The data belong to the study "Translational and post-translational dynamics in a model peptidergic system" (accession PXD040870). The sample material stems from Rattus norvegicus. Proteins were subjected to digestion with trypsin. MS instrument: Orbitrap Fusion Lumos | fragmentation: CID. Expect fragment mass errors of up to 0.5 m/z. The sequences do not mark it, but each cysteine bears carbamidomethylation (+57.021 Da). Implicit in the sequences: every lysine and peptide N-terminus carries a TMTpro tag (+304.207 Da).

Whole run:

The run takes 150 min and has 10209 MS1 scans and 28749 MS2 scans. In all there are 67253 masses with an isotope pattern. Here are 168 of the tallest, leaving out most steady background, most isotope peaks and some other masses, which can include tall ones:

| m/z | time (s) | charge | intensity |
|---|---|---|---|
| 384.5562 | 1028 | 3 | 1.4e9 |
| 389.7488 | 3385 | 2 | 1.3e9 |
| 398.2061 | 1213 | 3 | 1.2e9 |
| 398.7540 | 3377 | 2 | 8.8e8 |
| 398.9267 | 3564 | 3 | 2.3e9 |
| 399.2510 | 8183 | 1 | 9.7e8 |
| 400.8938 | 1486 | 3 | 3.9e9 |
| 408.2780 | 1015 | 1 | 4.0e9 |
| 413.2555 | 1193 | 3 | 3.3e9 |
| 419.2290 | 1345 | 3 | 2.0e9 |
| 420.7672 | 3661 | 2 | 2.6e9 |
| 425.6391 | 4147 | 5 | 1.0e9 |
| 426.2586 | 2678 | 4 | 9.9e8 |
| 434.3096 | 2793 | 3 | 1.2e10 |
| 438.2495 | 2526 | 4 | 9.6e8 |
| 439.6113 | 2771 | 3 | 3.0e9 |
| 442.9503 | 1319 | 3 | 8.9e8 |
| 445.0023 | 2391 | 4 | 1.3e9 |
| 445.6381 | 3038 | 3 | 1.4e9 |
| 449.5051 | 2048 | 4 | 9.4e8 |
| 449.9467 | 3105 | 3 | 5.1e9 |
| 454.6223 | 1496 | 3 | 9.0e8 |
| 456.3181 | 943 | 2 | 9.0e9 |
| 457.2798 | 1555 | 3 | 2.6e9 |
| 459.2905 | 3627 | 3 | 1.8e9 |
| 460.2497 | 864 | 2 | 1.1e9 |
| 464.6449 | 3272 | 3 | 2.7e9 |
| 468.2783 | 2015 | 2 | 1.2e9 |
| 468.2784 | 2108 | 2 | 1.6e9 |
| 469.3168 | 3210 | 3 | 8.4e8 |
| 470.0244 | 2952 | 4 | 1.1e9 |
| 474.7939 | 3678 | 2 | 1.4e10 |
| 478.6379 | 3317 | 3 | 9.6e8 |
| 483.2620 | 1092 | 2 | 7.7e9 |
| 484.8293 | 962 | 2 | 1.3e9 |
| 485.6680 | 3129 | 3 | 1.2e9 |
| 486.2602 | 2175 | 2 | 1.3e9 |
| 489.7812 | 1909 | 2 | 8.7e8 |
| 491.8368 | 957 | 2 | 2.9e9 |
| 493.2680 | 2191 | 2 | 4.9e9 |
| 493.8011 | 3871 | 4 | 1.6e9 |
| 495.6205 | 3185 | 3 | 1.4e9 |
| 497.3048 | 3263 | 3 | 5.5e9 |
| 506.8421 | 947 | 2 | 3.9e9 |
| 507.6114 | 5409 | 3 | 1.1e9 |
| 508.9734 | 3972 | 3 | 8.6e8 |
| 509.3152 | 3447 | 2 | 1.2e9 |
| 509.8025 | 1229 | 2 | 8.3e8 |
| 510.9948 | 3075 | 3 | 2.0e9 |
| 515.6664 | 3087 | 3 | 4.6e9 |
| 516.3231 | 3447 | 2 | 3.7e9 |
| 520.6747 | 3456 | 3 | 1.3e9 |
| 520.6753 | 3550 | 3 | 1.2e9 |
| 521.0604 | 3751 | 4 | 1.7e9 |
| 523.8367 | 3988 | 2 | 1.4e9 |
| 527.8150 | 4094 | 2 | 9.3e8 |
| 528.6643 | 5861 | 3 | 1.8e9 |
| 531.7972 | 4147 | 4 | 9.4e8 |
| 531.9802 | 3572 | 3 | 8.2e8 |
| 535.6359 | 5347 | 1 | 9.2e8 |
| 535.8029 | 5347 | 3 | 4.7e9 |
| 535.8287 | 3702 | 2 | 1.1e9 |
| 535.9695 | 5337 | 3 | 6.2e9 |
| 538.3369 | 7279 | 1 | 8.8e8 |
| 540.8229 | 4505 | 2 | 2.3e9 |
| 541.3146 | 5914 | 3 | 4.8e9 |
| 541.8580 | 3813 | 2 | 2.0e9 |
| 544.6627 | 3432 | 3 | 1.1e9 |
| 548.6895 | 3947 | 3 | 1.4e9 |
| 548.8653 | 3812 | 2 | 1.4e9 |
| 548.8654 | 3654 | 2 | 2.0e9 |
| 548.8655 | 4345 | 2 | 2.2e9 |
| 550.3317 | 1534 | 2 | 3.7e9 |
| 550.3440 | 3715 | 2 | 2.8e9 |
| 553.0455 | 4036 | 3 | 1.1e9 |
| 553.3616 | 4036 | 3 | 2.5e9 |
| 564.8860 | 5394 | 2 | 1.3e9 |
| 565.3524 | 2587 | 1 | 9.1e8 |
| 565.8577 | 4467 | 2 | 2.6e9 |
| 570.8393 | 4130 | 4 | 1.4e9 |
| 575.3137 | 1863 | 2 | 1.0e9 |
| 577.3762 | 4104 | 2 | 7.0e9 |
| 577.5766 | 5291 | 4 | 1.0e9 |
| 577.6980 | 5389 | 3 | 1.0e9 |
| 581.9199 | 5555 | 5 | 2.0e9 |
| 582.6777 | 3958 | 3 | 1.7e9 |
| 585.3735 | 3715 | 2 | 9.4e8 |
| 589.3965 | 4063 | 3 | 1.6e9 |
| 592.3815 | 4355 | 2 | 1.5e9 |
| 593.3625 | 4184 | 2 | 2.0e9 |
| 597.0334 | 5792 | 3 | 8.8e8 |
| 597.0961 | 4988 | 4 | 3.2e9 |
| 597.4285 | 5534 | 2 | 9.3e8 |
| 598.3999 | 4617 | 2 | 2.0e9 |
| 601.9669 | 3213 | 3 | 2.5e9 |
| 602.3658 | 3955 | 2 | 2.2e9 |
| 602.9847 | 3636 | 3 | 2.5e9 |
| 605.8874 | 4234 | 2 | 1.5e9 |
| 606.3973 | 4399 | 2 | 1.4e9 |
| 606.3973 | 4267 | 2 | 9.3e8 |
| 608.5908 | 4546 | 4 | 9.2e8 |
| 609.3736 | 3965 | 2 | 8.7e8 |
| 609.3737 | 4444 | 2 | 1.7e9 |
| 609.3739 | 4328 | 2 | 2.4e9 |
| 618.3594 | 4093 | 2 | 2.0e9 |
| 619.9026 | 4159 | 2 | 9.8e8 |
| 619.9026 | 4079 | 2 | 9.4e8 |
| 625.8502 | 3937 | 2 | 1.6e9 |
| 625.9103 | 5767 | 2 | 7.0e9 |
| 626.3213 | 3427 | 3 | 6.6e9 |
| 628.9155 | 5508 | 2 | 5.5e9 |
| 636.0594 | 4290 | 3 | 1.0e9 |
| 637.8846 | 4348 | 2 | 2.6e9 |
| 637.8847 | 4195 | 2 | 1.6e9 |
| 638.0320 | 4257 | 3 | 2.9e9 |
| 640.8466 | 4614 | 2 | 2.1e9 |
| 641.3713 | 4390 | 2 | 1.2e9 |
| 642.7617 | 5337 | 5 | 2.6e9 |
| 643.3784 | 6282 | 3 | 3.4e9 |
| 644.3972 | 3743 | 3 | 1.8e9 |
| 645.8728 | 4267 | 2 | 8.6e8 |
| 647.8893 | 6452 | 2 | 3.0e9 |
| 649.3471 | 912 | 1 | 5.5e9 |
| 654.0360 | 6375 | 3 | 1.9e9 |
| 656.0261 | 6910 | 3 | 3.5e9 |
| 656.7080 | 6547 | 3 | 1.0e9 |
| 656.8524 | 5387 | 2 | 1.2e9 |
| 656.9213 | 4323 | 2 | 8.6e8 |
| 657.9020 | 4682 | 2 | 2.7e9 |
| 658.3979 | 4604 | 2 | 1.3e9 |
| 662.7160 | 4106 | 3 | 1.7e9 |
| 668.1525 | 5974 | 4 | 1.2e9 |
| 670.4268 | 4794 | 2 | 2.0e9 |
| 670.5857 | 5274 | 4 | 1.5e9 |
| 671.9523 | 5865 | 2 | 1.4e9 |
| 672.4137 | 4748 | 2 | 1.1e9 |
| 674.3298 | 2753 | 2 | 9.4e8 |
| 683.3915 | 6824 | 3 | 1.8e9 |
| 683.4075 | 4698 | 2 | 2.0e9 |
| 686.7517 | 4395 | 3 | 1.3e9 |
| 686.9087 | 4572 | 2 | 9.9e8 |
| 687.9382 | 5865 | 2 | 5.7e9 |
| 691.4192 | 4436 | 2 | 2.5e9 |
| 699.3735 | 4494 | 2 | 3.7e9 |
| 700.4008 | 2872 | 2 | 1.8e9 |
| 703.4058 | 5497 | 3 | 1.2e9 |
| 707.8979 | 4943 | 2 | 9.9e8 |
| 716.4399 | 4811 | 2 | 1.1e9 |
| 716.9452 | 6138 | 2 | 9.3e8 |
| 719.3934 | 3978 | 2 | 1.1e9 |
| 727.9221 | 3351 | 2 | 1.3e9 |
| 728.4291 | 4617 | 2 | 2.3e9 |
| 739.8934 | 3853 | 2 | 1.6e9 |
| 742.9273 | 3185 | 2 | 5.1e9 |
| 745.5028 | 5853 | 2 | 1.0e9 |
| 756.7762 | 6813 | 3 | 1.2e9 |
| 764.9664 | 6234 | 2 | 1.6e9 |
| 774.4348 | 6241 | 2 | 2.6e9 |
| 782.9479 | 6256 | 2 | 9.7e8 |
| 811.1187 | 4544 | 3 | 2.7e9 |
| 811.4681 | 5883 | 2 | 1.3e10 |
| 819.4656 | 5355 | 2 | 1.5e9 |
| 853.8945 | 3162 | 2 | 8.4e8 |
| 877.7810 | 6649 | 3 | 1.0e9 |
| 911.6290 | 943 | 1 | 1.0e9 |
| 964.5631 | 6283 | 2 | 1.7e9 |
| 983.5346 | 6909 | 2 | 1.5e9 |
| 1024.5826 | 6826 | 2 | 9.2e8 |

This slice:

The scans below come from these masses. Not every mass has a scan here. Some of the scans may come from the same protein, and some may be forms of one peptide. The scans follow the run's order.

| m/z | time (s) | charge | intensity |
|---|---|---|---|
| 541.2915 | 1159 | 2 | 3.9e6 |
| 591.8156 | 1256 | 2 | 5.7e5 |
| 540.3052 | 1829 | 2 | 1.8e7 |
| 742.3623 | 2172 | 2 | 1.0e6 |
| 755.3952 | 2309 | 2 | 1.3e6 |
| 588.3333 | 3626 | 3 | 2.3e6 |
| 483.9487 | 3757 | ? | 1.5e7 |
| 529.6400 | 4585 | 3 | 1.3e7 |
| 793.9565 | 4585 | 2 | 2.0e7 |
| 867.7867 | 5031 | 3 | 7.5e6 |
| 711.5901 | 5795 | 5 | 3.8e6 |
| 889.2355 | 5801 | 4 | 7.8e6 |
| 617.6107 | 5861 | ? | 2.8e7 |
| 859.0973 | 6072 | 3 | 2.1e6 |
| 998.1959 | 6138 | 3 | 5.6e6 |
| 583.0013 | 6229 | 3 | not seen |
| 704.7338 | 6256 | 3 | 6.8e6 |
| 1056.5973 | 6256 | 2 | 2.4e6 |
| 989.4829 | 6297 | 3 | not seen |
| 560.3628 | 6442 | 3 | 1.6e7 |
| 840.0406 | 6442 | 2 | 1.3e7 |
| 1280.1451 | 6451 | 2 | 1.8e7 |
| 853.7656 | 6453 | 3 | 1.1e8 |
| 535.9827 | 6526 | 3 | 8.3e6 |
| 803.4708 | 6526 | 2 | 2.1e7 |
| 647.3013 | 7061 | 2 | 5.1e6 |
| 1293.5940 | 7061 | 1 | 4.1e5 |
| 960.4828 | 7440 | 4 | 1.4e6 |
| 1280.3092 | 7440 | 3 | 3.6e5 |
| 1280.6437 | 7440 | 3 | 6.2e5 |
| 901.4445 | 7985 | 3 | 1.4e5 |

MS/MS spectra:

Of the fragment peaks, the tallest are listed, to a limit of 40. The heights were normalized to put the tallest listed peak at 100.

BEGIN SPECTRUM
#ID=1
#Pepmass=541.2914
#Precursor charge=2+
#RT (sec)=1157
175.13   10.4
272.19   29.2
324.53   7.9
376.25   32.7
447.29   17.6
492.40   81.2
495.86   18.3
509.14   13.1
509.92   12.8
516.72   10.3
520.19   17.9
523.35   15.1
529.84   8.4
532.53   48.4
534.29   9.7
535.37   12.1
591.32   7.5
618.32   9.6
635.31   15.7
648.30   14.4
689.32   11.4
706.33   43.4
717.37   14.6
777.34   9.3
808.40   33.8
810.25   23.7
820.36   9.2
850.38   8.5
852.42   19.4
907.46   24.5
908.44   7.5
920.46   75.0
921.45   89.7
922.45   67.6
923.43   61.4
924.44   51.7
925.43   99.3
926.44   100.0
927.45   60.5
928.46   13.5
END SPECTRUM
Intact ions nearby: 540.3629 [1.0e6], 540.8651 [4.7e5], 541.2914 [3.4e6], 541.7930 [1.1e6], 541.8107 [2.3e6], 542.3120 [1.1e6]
Fragment ions: 532.53 [precursor-H2O++], 706.33 [y(7)], 808.40 [b(6)], 376.25 [b(1)], 907.46 [b(7)], 447.29 [b(2)], 635.31 [y(6)], 648.30 [b(5)], 689.32 [y(7)-NH3], 175.13 [y(1)], 534.29 [b(3)], 618.32 [y(6)-NH3], 591.32 [b(4)], 908.44 [b(7) iso1]
Top hit: AASGGCVR
Estimated probability: 0.99
Competing matches: none close
From: RNA polymerase II subunit A C-terminal domain phosphatase (Ctdp1, A0A0G2K0J7)

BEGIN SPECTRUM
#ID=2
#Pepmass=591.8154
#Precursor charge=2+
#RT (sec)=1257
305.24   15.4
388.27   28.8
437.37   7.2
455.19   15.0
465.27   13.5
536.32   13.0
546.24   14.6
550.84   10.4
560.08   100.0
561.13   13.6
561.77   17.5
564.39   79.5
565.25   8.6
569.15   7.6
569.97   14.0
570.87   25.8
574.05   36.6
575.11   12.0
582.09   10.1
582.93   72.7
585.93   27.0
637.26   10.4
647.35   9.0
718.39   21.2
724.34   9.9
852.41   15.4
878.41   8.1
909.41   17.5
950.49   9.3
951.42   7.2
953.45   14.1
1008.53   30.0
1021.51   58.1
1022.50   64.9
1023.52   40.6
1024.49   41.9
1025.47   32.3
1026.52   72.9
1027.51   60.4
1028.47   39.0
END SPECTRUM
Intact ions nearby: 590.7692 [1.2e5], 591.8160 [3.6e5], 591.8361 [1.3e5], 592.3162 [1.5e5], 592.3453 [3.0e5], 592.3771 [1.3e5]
Fragment ions: 582.93 [precursor-H2O++], 1008.53 [b(7)], 718.39 [y(7)], 909.41 [b(6)], 852.41 [b(5)], 546.24 [y(5)], 465.27 [b(1)], 536.32 [b(2)], 637.26 [b(3)], 724.34 [b(4)], 647.35 [y(6)], 437.37 [a(1)]
Top hit: CATSQGVR
Estimated probability: 0.99
Competing matches: none close
From: Methenyltetrahydrofolate synthase domain-containing protein (Mthfsd, A0ABK0LWI4)

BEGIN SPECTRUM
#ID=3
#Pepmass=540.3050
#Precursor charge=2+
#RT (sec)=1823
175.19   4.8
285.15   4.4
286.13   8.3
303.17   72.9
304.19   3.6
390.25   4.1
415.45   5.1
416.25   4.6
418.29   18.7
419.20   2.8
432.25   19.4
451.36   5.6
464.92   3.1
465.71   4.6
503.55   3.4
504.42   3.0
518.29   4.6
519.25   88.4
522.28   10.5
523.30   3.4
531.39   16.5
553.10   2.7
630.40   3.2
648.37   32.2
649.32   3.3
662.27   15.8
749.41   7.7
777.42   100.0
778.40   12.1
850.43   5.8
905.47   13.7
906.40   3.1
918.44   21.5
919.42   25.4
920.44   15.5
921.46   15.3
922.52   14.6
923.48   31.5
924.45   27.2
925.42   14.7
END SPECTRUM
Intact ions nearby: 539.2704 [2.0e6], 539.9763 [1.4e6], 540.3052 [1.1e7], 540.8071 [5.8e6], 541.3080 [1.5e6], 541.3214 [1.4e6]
Fragment ions: 777.42 [b(4)], 519.25 [b(2)], 303.17 [y(3)], 648.37 [b(3)], 432.25 [y(4)], 418.29 [b(1)], 531.39 [precursor-H2O++], 662.27 [y(6)], 905.47 [b(6)], 778.40 [b(4) iso1], 286.13 [y(3)-NH3], 749.41 [a(4)], 175.19 [y(1)], 285.15 [y(3)-H2O], 390.25 [a(1)], 649.32 [b(3) iso1], 630.40 [b(3)-H2O], 906.40 [b(6) iso1], 419.20 [b(1) iso1]
Top hit: ITEEGAR
Estimated probability: 0.90
Competing matches: none close
From: RCG23444 (rCG_23444, A6KH38)

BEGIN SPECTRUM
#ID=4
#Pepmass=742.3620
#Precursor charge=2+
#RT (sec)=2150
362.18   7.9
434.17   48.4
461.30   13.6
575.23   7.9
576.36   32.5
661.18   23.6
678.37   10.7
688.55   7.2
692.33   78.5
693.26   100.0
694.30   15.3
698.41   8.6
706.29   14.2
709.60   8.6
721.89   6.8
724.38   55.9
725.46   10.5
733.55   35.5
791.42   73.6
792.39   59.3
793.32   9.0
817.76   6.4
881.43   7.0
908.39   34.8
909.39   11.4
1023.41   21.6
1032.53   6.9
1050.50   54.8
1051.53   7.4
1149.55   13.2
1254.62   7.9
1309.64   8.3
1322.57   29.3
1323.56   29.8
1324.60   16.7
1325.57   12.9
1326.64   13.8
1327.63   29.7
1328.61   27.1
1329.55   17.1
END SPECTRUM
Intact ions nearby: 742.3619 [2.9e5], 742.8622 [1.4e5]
Fragment ions: 693.26 [y(6)], 791.42 [b(5)], 1050.50 [b(8)], 434.17 [y(3)], 733.55 [precursor-H2O++], 1023.41 [y(9)], 694.30 [y(6) iso1], 461.30 [b(2)], 1149.55 [b(9)], 909.39 [y(8)], 1309.64 [b(10)], 362.18 [b(1)], 575.23 [b(3)], 1051.53 [b(8) iso1], 1032.53 [b(8)-H2O]
Top hit: GVNTDSGN(deam)VCR
Estimated probability: 0.65
Competing matches: GVN(deam)TDSGNVCR (0.35)
From: Xaa-Pro dipeptidase (Pepd, Q5I0D7)

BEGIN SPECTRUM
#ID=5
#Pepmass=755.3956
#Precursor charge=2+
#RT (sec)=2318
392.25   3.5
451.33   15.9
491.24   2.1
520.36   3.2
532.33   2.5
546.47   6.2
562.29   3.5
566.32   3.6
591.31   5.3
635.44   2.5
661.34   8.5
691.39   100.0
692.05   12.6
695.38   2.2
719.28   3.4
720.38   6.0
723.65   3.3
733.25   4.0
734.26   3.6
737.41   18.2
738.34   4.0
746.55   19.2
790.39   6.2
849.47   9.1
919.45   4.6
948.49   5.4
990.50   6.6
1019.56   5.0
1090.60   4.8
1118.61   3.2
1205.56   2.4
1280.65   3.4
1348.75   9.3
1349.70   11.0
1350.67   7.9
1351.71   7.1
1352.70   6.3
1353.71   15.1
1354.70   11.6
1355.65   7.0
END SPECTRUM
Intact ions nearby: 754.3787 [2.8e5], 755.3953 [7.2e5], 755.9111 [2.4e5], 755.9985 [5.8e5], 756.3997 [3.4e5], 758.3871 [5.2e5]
Fragment ions: 746.55 [precursor-H2O++], 451.33 [y(9)-H2O++], 849.47 [b(5)], 661.34 [y(7)], 990.50 [y(10)], 790.39 [y(8)], 720.38 [b(4)], 948.49 [b(6)], 591.31 [b(3)], 1019.56 [b(7)], 1090.60 [b(8)], 919.45 [y(9)], 562.29 [y(6)], 392.25 [b(1)], 520.36 [b(2)], 1118.61 [y(11)], 491.24 [y(5)]
Top hit: SQAEEVAATGSR
Estimated probability: 0.99
Competing matches: none close
From: WAP four-disulfide core domain protein 1 (Wfdc1, O70280)

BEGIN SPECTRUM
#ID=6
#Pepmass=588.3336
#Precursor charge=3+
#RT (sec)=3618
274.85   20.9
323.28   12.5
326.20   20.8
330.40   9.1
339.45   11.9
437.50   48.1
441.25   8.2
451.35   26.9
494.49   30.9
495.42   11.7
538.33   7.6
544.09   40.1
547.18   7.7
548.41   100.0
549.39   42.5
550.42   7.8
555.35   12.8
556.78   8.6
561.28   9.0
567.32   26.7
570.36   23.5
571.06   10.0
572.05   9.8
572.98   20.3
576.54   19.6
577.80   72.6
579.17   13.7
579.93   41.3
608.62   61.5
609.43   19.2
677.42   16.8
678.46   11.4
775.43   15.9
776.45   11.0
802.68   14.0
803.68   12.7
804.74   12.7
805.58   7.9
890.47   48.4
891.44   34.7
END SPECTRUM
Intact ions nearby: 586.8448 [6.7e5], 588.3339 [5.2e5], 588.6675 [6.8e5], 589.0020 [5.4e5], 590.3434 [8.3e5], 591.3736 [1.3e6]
Fragment ions: 548.41 [y(2)], 608.62 [b(9)++], 890.47 [b(6)], 437.50 [y(5)++], 549.39 [y(2) iso1], 544.09 [b(8)++], 891.44 [b(6) iso1], 494.49 [b(7)++], 451.35 [y(1)], 274.85 [y(2)++], 677.42 [y(3)], 775.43 [b(5)], 339.45 [y(3)++]
Top hit: AAEAQDPVEPK
Estimated probability: 0.99
Competing matches: none close
From: G/T mismatch-specific thymine DNA glycosylase (Tdg, A0A096MK32)

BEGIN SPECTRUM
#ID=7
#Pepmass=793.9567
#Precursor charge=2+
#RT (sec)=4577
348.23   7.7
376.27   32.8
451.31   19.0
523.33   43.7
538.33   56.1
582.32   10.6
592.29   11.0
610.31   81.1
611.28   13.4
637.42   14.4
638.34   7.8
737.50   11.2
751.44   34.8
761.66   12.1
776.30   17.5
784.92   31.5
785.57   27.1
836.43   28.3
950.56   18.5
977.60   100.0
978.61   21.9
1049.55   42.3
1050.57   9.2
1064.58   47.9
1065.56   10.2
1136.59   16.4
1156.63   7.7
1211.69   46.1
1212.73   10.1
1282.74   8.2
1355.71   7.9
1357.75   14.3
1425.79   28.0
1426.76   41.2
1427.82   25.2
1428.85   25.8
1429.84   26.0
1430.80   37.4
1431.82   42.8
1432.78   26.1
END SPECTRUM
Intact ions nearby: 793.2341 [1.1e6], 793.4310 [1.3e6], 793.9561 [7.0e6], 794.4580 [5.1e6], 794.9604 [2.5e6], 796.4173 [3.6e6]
Fragment ions: 977.60 [y(6)], 610.31 [b(3)], 538.33 [y(2)], 1064.58 [y(7)], 1211.69 [y(8)], 523.33 [b(2)], 1049.55 [b(7)], 751.44 [y(4)], 376.27 [b(1)], 784.92 [precursor-H2O++], 836.43 [b(5)], 978.61 [y(6) iso1], 451.31 [y(1)], 950.56 [b(6)], 1136.59 [b(8)], 637.42 [y(3)], 611.28 [b(3) iso1], 592.29 [b(3)-H2O], 582.32 [a(3)], 1065.56 [y(7) iso1], 1212.73 [y(8) iso1], 1050.57 [b(7) iso1], 638.34 [y(3) iso1], 348.23 [a(1)]
Top hit: AFSPENVSK
Estimated probability: 0.99
Competing matches: none close
From: Pituitary adenylate cyclase-activating polypeptide type I receptor (Adcyap1r1, P32215)

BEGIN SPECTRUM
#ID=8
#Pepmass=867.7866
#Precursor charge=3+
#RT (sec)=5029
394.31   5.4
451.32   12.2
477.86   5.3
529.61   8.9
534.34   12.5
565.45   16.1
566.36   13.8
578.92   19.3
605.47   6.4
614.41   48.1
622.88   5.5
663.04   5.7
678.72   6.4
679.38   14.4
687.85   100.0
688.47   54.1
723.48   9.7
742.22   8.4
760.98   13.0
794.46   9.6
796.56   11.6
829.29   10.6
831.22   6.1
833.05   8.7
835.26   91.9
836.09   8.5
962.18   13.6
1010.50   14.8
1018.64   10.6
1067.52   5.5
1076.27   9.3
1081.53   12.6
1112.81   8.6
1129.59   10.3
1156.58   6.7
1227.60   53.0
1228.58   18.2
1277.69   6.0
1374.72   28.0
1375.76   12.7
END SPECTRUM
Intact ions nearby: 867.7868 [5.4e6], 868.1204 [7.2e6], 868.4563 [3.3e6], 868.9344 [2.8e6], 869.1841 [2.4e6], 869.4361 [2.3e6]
Fragment ions: 687.85 [y(10)++], 835.26 [precursor-H3PO4+++], 1227.60 [b(8)], 1374.72 [y(10)], 578.92 [b(7)++], 1228.58 [b(8) iso1], 565.45 [b(8)-H3PO4++], 1010.50 [y(6)], 679.38 [y(3)], 566.36 [y(2)], 962.18 [b(15)++], 760.98 [b(11)++], 1375.76 [y(10) iso1], 1081.53 [y(7)], 451.32 [y(1)], 796.56 [b(12)++], 1018.64 [b(16)++], 1129.59 [b(8)-H3PO4], 723.48 [y(11)++], 794.46 [y(4)], 1076.27 [b(17)++], 1156.58 [b(7)], 678.72 [y(10)-H2O++], 1277.69 [y(9)], 394.31 [b(4)-H3PO4++]
Top hit: RQS(ph)ESIAAPPVASEDIDK
Estimated probability: 0.75
Competing matches: RQSES(ph)IAAPPVASEDIDK (0.15)
From: Dmx-like 2 (Dmxl2, F1M3W5)

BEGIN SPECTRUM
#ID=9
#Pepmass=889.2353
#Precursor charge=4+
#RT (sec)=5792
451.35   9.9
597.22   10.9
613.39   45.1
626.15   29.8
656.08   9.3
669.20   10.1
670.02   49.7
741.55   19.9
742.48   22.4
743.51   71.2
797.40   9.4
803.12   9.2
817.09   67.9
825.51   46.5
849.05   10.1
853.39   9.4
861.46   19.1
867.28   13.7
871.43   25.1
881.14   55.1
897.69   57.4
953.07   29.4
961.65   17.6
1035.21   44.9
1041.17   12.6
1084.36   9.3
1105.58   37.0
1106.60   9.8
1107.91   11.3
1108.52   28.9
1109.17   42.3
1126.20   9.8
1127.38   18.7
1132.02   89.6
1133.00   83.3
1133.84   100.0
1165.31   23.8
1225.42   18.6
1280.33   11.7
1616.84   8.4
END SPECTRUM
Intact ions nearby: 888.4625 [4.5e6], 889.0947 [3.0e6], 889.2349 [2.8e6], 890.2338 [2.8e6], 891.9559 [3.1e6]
Fragment ions: 743.51 [b(7)++], 817.09 [b(8)++ or b(15)+++], 897.69 [y(13)++], 881.14 [b(9)++], 670.02 [b(6)++], 613.39 [b(5)++], 1035.21 [y(15)++], 1105.58 [y(7)], 1108.52 [y(16)++], 1165.31 [y(17)++], 741.55 [y(10)++], 1225.42 [b(15)++], 961.65 [y(14)++], 1041.17 [y(21)+++], 1280.33 [y(19)++], 849.05 [y(12)++], 451.35 [y(1)], 1106.60 [y(7) iso1], 797.40 [y(4)-NH3]
Top hit: EKETEIFFQPSQGYRPPPFSEK
Estimated probability: 0.99
Competing matches: none close
From: Dmx-like 2 (Dmxl2, F1M3W5)

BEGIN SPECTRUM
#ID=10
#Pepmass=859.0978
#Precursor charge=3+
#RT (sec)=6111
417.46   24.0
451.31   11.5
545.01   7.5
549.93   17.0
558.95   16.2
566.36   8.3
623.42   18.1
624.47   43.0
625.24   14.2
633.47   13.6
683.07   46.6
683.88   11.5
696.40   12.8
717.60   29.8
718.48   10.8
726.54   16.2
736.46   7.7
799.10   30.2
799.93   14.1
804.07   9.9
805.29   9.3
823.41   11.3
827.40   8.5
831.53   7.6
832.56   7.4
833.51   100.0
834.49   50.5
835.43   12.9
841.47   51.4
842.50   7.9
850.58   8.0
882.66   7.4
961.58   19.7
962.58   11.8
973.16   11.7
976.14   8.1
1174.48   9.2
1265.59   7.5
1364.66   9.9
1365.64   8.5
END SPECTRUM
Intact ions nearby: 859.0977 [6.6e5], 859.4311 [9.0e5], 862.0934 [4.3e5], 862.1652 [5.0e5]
Fragment ions: 833.51 [y(5)], 841.47 [b(4)-H2O], 834.49 [y(5) iso1], 683.07 [b(9)++], 624.47 [b(8)-H2O++], 799.10 [b(11)-H2O++], 717.60 [b(10)-H2O++], 417.46 [y(5)++], 961.58 [y(6)], 623.42 [y(3)], 726.54 [b(10)++], 633.47 [b(8)++], 696.40 [b(3)], 962.58 [y(6) iso1], 451.31 [y(1)], 1364.66 [b(9)], 1365.64 [b(9) iso1], 566.36 [y(2)], 842.50 [b(4)-H2O iso1], 736.46 [y(4)], 831.53 [a(4)], 1265.59 [b(8)]
Top hit: MMEYGTTM(ox)VSYQPLGDK
Estimated probability: 0.60
Competing matches: M(ox)MEYGTTMVSYQPLGDK (0.25); MM(ox)EYGTTMVSYQPLGDK (0.10)
From: Glutamate decarboxylase 2 (Gad2, Q05683)

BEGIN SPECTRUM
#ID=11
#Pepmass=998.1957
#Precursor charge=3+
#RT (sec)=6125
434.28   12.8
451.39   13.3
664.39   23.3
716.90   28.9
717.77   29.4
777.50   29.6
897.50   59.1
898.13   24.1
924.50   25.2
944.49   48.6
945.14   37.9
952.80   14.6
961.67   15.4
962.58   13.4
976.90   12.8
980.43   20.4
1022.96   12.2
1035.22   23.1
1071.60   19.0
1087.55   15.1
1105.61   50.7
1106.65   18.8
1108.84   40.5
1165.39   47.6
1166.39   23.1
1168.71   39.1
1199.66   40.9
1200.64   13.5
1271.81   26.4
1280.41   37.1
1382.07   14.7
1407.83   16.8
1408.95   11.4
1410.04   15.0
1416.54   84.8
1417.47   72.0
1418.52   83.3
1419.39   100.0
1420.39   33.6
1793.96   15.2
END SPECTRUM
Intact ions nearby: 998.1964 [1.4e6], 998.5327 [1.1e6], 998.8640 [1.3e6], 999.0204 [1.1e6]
Relative to scan 9, the neutral mass is about 561.35 Da lighter. Shared peaks include scan 9's y(1), y(7), y(13)++, y(14)++, y(15)++, y(16)++, y(17)++ and y(19)++. Moved by the same mass, divided by the ion's charge: scan 9's b(15)++ to 944.49 (b(13)++ here).
Fragment ions: 897.50 [y(13)++], 1105.61 [y(7)], 944.49 [b(13)++], 1165.39 [y(17)++], 1199.66 [b(7)], 1108.84 [y(16)++], 1280.41 [y(19)++], 777.50 [b(4)], 1271.81 [b(19)++], 924.50 [b(5)], 664.39 [b(3)], 1035.22 [y(15)++], 1071.60 [b(6)], 1106.65 [y(7) iso1], 1407.83 [y(9)-NH3], 961.67 [y(14)++], 1793.96 [y(13)], 1087.55 [y(7)-H2O], 1200.64 [b(7) iso1], 451.39 [y(1)], 434.28 [b(1)], 1408.95 [y(9)-NH3 iso1]
Top hit: ETEIFFQPSQGYRPPPFSEK
Estimated probability: 0.90
Competing matches: none close
From: Dmx-like 2 (Dmxl2, F1M3W5)

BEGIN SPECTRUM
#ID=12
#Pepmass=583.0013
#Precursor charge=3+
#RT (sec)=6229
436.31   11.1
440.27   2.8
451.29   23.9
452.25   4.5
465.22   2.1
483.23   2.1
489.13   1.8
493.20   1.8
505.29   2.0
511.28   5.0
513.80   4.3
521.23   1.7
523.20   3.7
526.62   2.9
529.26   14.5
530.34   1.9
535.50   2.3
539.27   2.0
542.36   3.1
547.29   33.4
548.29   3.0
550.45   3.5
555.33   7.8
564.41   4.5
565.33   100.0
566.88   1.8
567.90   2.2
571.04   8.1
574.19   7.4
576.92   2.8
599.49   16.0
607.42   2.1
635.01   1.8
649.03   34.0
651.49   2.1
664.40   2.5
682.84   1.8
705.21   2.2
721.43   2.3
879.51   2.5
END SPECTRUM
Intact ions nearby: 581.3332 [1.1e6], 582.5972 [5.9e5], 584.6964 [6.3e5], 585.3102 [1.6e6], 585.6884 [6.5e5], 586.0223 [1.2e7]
Fragment ions: 649.03 [b(10)++], 451.29 [y(1)], 599.49 [b(9)++], 571.04 [b(8)++], 555.33 [y(9)++], 513.80 [b(6)++], 550.45 [y(2)], 542.36 [b(7)++], 440.27 [b(5)++], 879.51 [b(5)], 664.40 [y(4)], 721.43 [y(5)], 607.42 [y(3)]
Top hit: M(ox)WAAVFGGGVK
Estimated probability: 0.99
Competing matches: none close
From: Dmx-like 2 (Dmxl2, F1M3W5)

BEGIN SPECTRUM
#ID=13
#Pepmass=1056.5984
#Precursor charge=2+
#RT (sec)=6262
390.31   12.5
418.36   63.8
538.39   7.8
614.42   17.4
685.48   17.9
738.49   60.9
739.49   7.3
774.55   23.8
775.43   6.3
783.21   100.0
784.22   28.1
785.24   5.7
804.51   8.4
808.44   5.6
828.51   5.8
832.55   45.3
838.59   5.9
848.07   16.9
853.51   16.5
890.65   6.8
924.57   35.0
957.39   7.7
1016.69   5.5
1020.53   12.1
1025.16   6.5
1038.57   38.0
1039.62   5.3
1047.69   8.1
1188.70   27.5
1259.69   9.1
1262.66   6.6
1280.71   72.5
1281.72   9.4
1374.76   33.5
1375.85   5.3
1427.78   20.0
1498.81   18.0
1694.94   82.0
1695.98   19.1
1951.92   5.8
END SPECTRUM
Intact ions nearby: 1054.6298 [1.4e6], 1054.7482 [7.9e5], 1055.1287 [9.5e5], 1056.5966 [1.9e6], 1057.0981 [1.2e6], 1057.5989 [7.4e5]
Fragment ions: 1694.94 [y(14)], 1280.71 [y(10)], 418.36 [b(1)], 738.49 [y(4)], 832.55 [b(5)], 924.57 [y(6)], 1374.76 [b(11)], 1188.70 [b(9)], 1427.78 [y(11)], 1695.98 [y(14) iso1], 1498.81 [y(12)], 685.48 [b(4)], 614.42 [b(3)], 848.07 [y(14)++], 853.51 [y(5)], 390.31 [a(1)], 1281.72 [y(10) iso1], 1259.69 [b(10)], 804.51 [a(5)], 1047.69 [precursor-H2O++], 538.39 [y(2)], 739.49 [y(4) iso1], 1262.66 [y(10)-H2O], 1016.69 [b(7)], 1375.85 [b(11) iso1]
Top hit: IPVAFPSGDAN(deam)SLSK
Estimated probability: 0.99
Competing matches: none close
From: Dmx-like 2 (Dmxl2, F1M3W5)

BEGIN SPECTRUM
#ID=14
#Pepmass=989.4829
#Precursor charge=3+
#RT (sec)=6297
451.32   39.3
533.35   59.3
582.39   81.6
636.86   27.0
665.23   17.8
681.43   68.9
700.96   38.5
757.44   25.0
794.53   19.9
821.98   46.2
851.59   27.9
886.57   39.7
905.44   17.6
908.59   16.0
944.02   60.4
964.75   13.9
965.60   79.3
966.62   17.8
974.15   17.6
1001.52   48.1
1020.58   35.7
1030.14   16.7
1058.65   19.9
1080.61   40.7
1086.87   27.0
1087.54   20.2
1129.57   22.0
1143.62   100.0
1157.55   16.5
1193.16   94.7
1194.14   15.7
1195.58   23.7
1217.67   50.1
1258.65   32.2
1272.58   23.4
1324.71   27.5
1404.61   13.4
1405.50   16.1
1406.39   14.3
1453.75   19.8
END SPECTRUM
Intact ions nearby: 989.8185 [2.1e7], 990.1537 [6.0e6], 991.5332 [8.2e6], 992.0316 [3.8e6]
Fragment ions: 1143.62 [b(19)++], 1193.16 [b(20)++], 582.39 [y(2)], 965.60 [y(7)], 681.43 [y(3)], 944.02 [b(14)++], 533.35 [b(2)], 1217.67 [y(20)++], 1001.52 [b(15)++], 821.98 [b(12)++], 1080.61 [y(8)], 886.57 [b(13)++], 451.32 [y(1)], 700.96 [b(10)++], 1020.58 [b(6)], 1258.65 [b(21)++], 851.59 [y(5)], 1324.71 [y(10)], 636.86 [b(8)++], 757.44 [b(11)++], 1195.58 [y(9)], 1272.58 [b(8)], 1129.57 [a(7)], 794.53 [y(4)], 1058.65 [b(17)++], 1453.75 [y(11)], 665.23 [b(9)++], 966.62 [y(7) iso1], 905.44 [b(5) or y(15)++], 974.15 [y(16)++], 1030.14 [b(16)++], 1157.55 [b(7)], 908.59 [y(6)]
Top hit: LDWGEDHDGALEEDDGGGLVMK
Estimated probability: 0.99
Competing matches: none close
From: Dmx-like 2 (Dmxl2, F1M3W5)

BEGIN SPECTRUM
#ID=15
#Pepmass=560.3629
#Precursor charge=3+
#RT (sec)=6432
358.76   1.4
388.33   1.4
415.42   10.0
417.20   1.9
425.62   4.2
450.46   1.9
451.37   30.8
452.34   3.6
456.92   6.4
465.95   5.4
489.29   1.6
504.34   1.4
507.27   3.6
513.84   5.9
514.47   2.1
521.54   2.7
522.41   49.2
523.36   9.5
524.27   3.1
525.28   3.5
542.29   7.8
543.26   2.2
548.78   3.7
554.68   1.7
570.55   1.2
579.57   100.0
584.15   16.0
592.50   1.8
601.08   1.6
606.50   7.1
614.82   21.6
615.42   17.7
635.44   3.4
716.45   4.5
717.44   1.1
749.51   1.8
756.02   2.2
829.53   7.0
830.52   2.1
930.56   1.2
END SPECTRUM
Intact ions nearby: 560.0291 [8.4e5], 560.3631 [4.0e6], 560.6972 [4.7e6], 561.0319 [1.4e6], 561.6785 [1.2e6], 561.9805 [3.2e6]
Fragment ions: 579.57 [b(8)++], 522.41 [y(2)], 451.37 [y(1)], 614.82 [b(9)++], 415.42 [b(5)++], 523.36 [y(2) iso1], 829.53 [b(5)], 456.92 [b(6)-H2O++], 513.84 [b(7)-H2O++], 465.95 [b(6)++], 716.45 [b(4)], 452.34 [y(1) iso1], 635.44 [y(3)], 830.52 [b(5) iso1], 930.56 [b(6)], 717.44 [b(4) iso1]
Top hit: IQGLITNLAK
Estimated probability: 0.99
Competing matches: none close
From: Serine protease inhibitor A3N (Serpina3n, P09006)

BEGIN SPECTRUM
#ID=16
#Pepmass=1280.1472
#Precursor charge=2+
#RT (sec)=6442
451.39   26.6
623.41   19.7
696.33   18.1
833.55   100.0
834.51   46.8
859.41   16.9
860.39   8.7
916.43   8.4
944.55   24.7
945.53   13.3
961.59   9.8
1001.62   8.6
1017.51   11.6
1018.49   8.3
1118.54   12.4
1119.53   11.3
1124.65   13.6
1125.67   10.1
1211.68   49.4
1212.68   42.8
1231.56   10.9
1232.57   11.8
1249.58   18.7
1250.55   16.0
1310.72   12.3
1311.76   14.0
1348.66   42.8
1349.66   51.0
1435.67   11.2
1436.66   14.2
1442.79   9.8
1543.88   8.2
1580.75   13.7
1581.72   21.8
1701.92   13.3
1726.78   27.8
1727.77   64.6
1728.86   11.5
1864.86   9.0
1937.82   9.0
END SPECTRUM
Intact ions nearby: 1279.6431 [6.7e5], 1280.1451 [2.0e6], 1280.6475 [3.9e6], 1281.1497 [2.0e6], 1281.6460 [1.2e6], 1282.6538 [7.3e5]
Fragment ions: 833.55 [y(5)], 1211.68 [y(8)], 834.51 [y(5) iso1], 1212.68 [y(8) iso1], 1348.66 [b(9)], 1726.78 [b(12)], 451.39 [y(1)], 944.55 [y(6)-NH3], 623.41 [y(3)], 1249.58 [b(8)], 696.33 [b(3)], 859.41 [b(4)], 1250.55 [b(8) iso1], 1580.75 [b(11)-H2O], 1124.65 [y(7)], 945.53 [y(6)-NH3 iso1], 1118.54 [b(7)], 1310.72 [y(9)], 1017.51 [b(6)], 1435.67 [b(10)], 1231.56 [b(8)-H2O], 1125.67 [y(7) iso1], 961.59 [y(6)], 860.39 [b(4) iso1], 916.43 [b(5)], 1018.49 [b(6) iso1]
Top hit: MMEYGTTMVSYQPLGDK
Estimated probability: 0.99
Competing matches: none close
From: Glutamate decarboxylase 2 (Gad2, Q05683)

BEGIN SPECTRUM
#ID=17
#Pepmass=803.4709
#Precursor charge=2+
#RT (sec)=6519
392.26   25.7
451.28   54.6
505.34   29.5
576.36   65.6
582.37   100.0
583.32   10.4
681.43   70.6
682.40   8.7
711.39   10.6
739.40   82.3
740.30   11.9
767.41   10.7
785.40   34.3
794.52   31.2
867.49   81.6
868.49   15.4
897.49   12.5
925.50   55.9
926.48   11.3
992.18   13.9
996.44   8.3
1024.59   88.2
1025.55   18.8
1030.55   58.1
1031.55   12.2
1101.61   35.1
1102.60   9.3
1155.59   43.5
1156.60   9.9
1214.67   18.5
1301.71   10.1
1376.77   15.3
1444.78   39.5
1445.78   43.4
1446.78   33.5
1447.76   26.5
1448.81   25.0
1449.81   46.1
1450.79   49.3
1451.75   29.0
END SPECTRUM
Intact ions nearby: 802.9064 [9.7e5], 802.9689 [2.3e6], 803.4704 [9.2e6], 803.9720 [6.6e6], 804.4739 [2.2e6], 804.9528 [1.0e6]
Fragment ions: 582.37 [y(2)], 1024.59 [b(6)], 739.40 [b(4)], 867.49 [y(4)], 681.43 [y(3)], 576.36 [b(3)], 1030.55 [y(5)], 925.50 [b(5)], 451.28 [y(1)], 1155.59 [b(7)], 1101.61 [y(6)], 794.52 [precursor-H2O++], 505.34 [b(2)], 392.26 [b(1)], 1025.55 [b(6) iso1], 1214.67 [y(7)], 868.49 [y(4) iso1], 897.49 [a(5)], 1031.55 [y(5) iso1], 740.30 [b(4) iso1], 926.48 [b(5) iso1], 711.39 [a(4)], 583.32 [y(2) iso1], 1156.60 [b(7) iso1], 1102.60 [y(6) iso1], 682.40 [y(3) iso1]
Top hit: SLAYWVMK
Estimated probability: 0.99
Competing matches: none close
From: Dmx-like 2 (Dmxl2, F1M3W5)

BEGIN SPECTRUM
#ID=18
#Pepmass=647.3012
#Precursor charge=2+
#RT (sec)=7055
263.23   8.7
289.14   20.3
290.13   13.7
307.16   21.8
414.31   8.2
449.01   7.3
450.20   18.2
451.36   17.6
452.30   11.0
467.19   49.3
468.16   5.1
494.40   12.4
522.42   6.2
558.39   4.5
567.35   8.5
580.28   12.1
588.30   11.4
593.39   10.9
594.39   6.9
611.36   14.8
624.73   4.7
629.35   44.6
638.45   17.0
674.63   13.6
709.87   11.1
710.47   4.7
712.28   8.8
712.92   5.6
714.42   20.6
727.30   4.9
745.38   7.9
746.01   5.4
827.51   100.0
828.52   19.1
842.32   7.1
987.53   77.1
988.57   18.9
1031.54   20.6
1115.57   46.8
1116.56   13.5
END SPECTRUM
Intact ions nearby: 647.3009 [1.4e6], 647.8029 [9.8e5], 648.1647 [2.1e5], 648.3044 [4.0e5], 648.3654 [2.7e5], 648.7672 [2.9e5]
Fragment ions: 827.51 [b(4)], 987.53 [b(5)], 467.19 [y(3)], 1115.57 [b(6)], 307.16 [y(2)], 714.42 [b(3)], 289.14 [y(2)-H2O], 828.52 [b(4) iso1], 988.57 [b(5) iso1], 450.20 [y(3)-NH3], 638.45 [precursor-H2O++], 1116.56 [b(6) iso1], 580.28 [y(4)], 452.30 [b(1)], 567.35 [b(2)], 842.32 [y(6)], 468.16 [y(3) iso1], 727.30 [y(5)]
Top hit: FDFLCQC
Estimated probability: 0.99
Competing matches: none close
From: Obg-like ATPase 1 (Ola1, A0JPJ7)

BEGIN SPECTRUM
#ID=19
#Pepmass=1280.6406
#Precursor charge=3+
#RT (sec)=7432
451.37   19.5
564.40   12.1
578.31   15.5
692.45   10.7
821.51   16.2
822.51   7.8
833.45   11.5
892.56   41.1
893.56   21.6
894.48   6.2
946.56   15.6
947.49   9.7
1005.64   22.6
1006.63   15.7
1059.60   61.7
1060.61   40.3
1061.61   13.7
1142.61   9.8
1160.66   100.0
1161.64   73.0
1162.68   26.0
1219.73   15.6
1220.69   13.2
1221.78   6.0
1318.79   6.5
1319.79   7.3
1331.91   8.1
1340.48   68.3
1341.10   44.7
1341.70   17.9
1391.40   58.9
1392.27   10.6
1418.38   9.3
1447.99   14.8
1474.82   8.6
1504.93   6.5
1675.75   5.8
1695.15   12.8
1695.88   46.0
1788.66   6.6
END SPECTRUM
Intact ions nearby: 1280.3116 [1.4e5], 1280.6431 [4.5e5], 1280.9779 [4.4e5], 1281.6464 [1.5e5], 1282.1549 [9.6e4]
Fragment ions: 1160.66 [b(9)], 1161.64 [b(9) iso1], 1340.48 [y(21)++], 1059.60 [b(8)], 892.56 [y(5)], 1060.61 [b(8) iso1], 1005.64 [y(6)], 893.56 [y(5) iso1], 451.37 [y(1)], 821.51 [y(4)], 1006.63 [y(6) iso1], 946.56 [b(7)], 1219.73 [y(8)], 578.31 [b(3)], 1447.99 [y(10)], 1220.69 [y(8) iso1], 1695.15 [b(29)++], 564.40 [y(2)], 833.45 [b(6)], 692.45 [y(3)], 1142.61 [b(9)-H2O], 947.49 [b(7) iso1], 822.51 [y(4) iso1], 1318.79 [y(9)]
Top hit: ASDPSALLTPQEEDCAEGDTEVDVIAEQLK as its M+1 isotope
Estimated probability: 0.70
Competing matches: ASDPSALLTPQ(deam)EEDCAEGDTEVDVIAEQLK (0.15)
From: Dmx-like 2 (Dmxl2, F1M3W5)

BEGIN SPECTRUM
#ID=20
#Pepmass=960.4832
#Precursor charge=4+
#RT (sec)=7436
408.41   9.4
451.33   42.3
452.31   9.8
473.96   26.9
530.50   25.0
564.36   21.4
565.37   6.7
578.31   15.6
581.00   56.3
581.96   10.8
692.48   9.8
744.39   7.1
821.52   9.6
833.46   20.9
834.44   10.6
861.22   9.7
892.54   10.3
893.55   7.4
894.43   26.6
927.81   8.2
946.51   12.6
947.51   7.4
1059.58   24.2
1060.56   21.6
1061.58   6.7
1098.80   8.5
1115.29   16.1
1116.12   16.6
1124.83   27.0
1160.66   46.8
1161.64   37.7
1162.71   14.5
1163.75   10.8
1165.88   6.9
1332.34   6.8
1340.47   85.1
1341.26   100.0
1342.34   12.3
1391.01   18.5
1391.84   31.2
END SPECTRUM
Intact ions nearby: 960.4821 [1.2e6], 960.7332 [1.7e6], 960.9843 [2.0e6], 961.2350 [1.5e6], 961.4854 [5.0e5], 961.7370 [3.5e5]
Fragment ions: 1340.47 [y(21)++], 581.00 [b(9)++], 1160.66 [b(9)], 451.33 [y(1)], 1161.64 [b(9) iso1], 473.96 [b(7)++], 530.50 [b(8)++], 1059.58 [b(8)], 564.36 [y(2)], 833.46 [b(6)], 1391.01 [y(22)++], 578.31 [b(3)], 946.51 [b(7)], 834.44 [b(6) iso1], 892.54 [y(5)], 692.48 [y(3)], 452.31 [y(1) iso1], 861.22 [y(13)++], 821.52 [y(4)], 1098.80 [y(17)++], 893.55 [y(5) iso1], 947.51 [b(7) iso1], 744.39 [b(5)-H2O], 565.37 [y(2) iso1]
Top hit: ASDPSALLTPQEEDCAEGDTEVDVIAEQLK
Estimated probability: 0.90
Competing matches: none close
From: Dmx-like 2 (Dmxl2, F1M3W5)

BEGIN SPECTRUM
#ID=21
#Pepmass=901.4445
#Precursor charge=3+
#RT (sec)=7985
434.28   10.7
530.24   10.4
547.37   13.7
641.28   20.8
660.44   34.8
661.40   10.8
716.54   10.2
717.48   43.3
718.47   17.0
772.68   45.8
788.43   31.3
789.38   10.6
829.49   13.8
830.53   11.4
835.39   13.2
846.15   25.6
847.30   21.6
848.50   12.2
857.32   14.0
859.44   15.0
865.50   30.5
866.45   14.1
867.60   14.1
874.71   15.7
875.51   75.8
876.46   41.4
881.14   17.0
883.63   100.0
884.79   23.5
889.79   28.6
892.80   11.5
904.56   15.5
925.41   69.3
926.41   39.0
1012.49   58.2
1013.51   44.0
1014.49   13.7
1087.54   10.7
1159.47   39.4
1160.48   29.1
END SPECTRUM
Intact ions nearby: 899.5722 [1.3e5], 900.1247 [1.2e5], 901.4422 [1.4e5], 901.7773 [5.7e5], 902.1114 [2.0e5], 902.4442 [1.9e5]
Fragment ions: 875.51 [a(5)], 925.41 [y(9)], 1012.49 [y(10)], 772.68 [b(13)++], 1013.51 [y(10) iso1], 717.48 [b(4)], 1159.47 [y(11)], 926.41 [y(9) iso1], 660.44 [b(3)], 1160.48 [y(11) iso1], 889.79 [b(15)++], 846.15 [b(14)++], 718.47 [b(4) iso1], 547.37 [b(2)], 661.40 [b(3) iso1], 1087.54 [b(20)++], 434.28 [b(1)], 530.24 [y(4)]
Top hit: EIIGWPGGSGDGIFSPGGAISNM(ox)Y
Estimated probability: 0.45
Competing matches: EIIGWPGGSGDGIFSP(ox)GGAISNMY (0.40)
From: Glutamate decarboxylase 2 (Gad2, Q05683)

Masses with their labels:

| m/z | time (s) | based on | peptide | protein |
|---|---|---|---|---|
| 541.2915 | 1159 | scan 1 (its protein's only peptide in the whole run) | AASGGCVR | Ctdp1 (rests on one peptide) |
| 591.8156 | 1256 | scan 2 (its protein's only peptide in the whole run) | CATSQGVR | Mthfsd (rests on one peptide) |
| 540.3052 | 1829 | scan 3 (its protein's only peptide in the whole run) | ITEEGAR | RCG23444 (A6KH38) (rests on one peptide) |
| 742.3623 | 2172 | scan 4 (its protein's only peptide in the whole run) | GVNTDSGN(deam)VCR (site uncertain) | Pepd (rests on one peptide) |
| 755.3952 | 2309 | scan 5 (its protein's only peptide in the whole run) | SQAEEVAATGSR | Wfdc1 (rests on one peptide) |
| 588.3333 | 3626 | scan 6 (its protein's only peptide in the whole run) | AAEAQDPVEPK | Tdg (rests on one peptide) |
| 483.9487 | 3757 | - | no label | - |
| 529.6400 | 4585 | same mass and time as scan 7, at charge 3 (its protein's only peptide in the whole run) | AFSPENVSK | Adcyap1r1 (rests on one peptide) |
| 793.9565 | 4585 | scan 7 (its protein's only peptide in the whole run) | AFSPENVSK | Adcyap1r1 (rests on one peptide) |
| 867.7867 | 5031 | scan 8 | RQS(ph)ESIAAPPVASEDIDK (site uncertain) | Dmxl2 |
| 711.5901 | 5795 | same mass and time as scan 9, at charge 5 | EKETEIFFQPSQGYRPPPFSEK | Dmxl2 |
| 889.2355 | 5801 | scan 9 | EKETEIFFQPSQGYRPPPFSEK | Dmxl2 |
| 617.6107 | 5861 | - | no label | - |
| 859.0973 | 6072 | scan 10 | MMEYGTTM(ox)VSYQPLGDK (site uncertain) | Gad2 |
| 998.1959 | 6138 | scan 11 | ETEIFFQPSQGYRPPPFSEK | Dmxl2 |
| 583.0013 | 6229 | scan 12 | M(ox)WAAVFGGGVK | Dmxl2 |
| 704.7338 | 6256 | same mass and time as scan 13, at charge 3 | IPVAFPSGDAN(deam)SLSK | Dmxl2 |
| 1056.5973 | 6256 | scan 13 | IPVAFPSGDAN(deam)SLSK | Dmxl2 |
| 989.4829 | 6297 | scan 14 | LDWGEDHDGALEEDDGGGLVMK | Dmxl2 |
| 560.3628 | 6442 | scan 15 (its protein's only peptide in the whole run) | IQGLITNLAK | Serpina3n (rests on one peptide) |
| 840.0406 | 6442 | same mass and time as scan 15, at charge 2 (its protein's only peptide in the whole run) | IQGLITNLAK | Serpina3n (rests on one peptide) |
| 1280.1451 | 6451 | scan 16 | MMEYGTTMVSYQPLGDK | Gad2 |
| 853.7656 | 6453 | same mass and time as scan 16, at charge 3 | MMEYGTTMVSYQPLGDK | Gad2 |
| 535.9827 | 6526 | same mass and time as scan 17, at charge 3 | SLAYWVMK | Dmxl2 |
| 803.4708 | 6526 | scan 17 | SLAYWVMK | Dmxl2 |
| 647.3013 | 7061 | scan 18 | FDFLCQC | Ola1 |
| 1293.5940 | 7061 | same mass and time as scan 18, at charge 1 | FDFLCQC | Ola1 |
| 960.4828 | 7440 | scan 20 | ASDPSALLTPQEEDCAEGDTEVDVIAEQLK | Dmxl2 |
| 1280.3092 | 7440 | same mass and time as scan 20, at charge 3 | ASDPSALLTPQEEDCAEGDTEVDVIAEQLK | Dmxl2 |
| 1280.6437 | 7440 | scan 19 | ASDPSALLTPQEEDCAEGDTEVDVIAEQLK as its M+1 isotope (uncertain) | Dmxl2 |
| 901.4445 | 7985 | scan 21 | EIIGWPGGSGDGIFSPGGAISNM(ox)Y (site uncertain) | Gad2 |

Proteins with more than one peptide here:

- Scans 8, 9, 11, 12, 13, 14, 17, 19 and 20: 8 peptides of Dmx-like 2 (Dmxl2, F1M3W5). These scans cover residues 546-560, 872-893, 1800-1807, 1977-1998, 2011-2040, 2378-2388 and 2395-2412 of its 3056 residues.
- Scans 10, 16 and 21: 2 peptides of Glutamate decarboxylase 2 (Gad2, Q05683). These scans cover residues 226-249 and 537-553 of its 585 residues.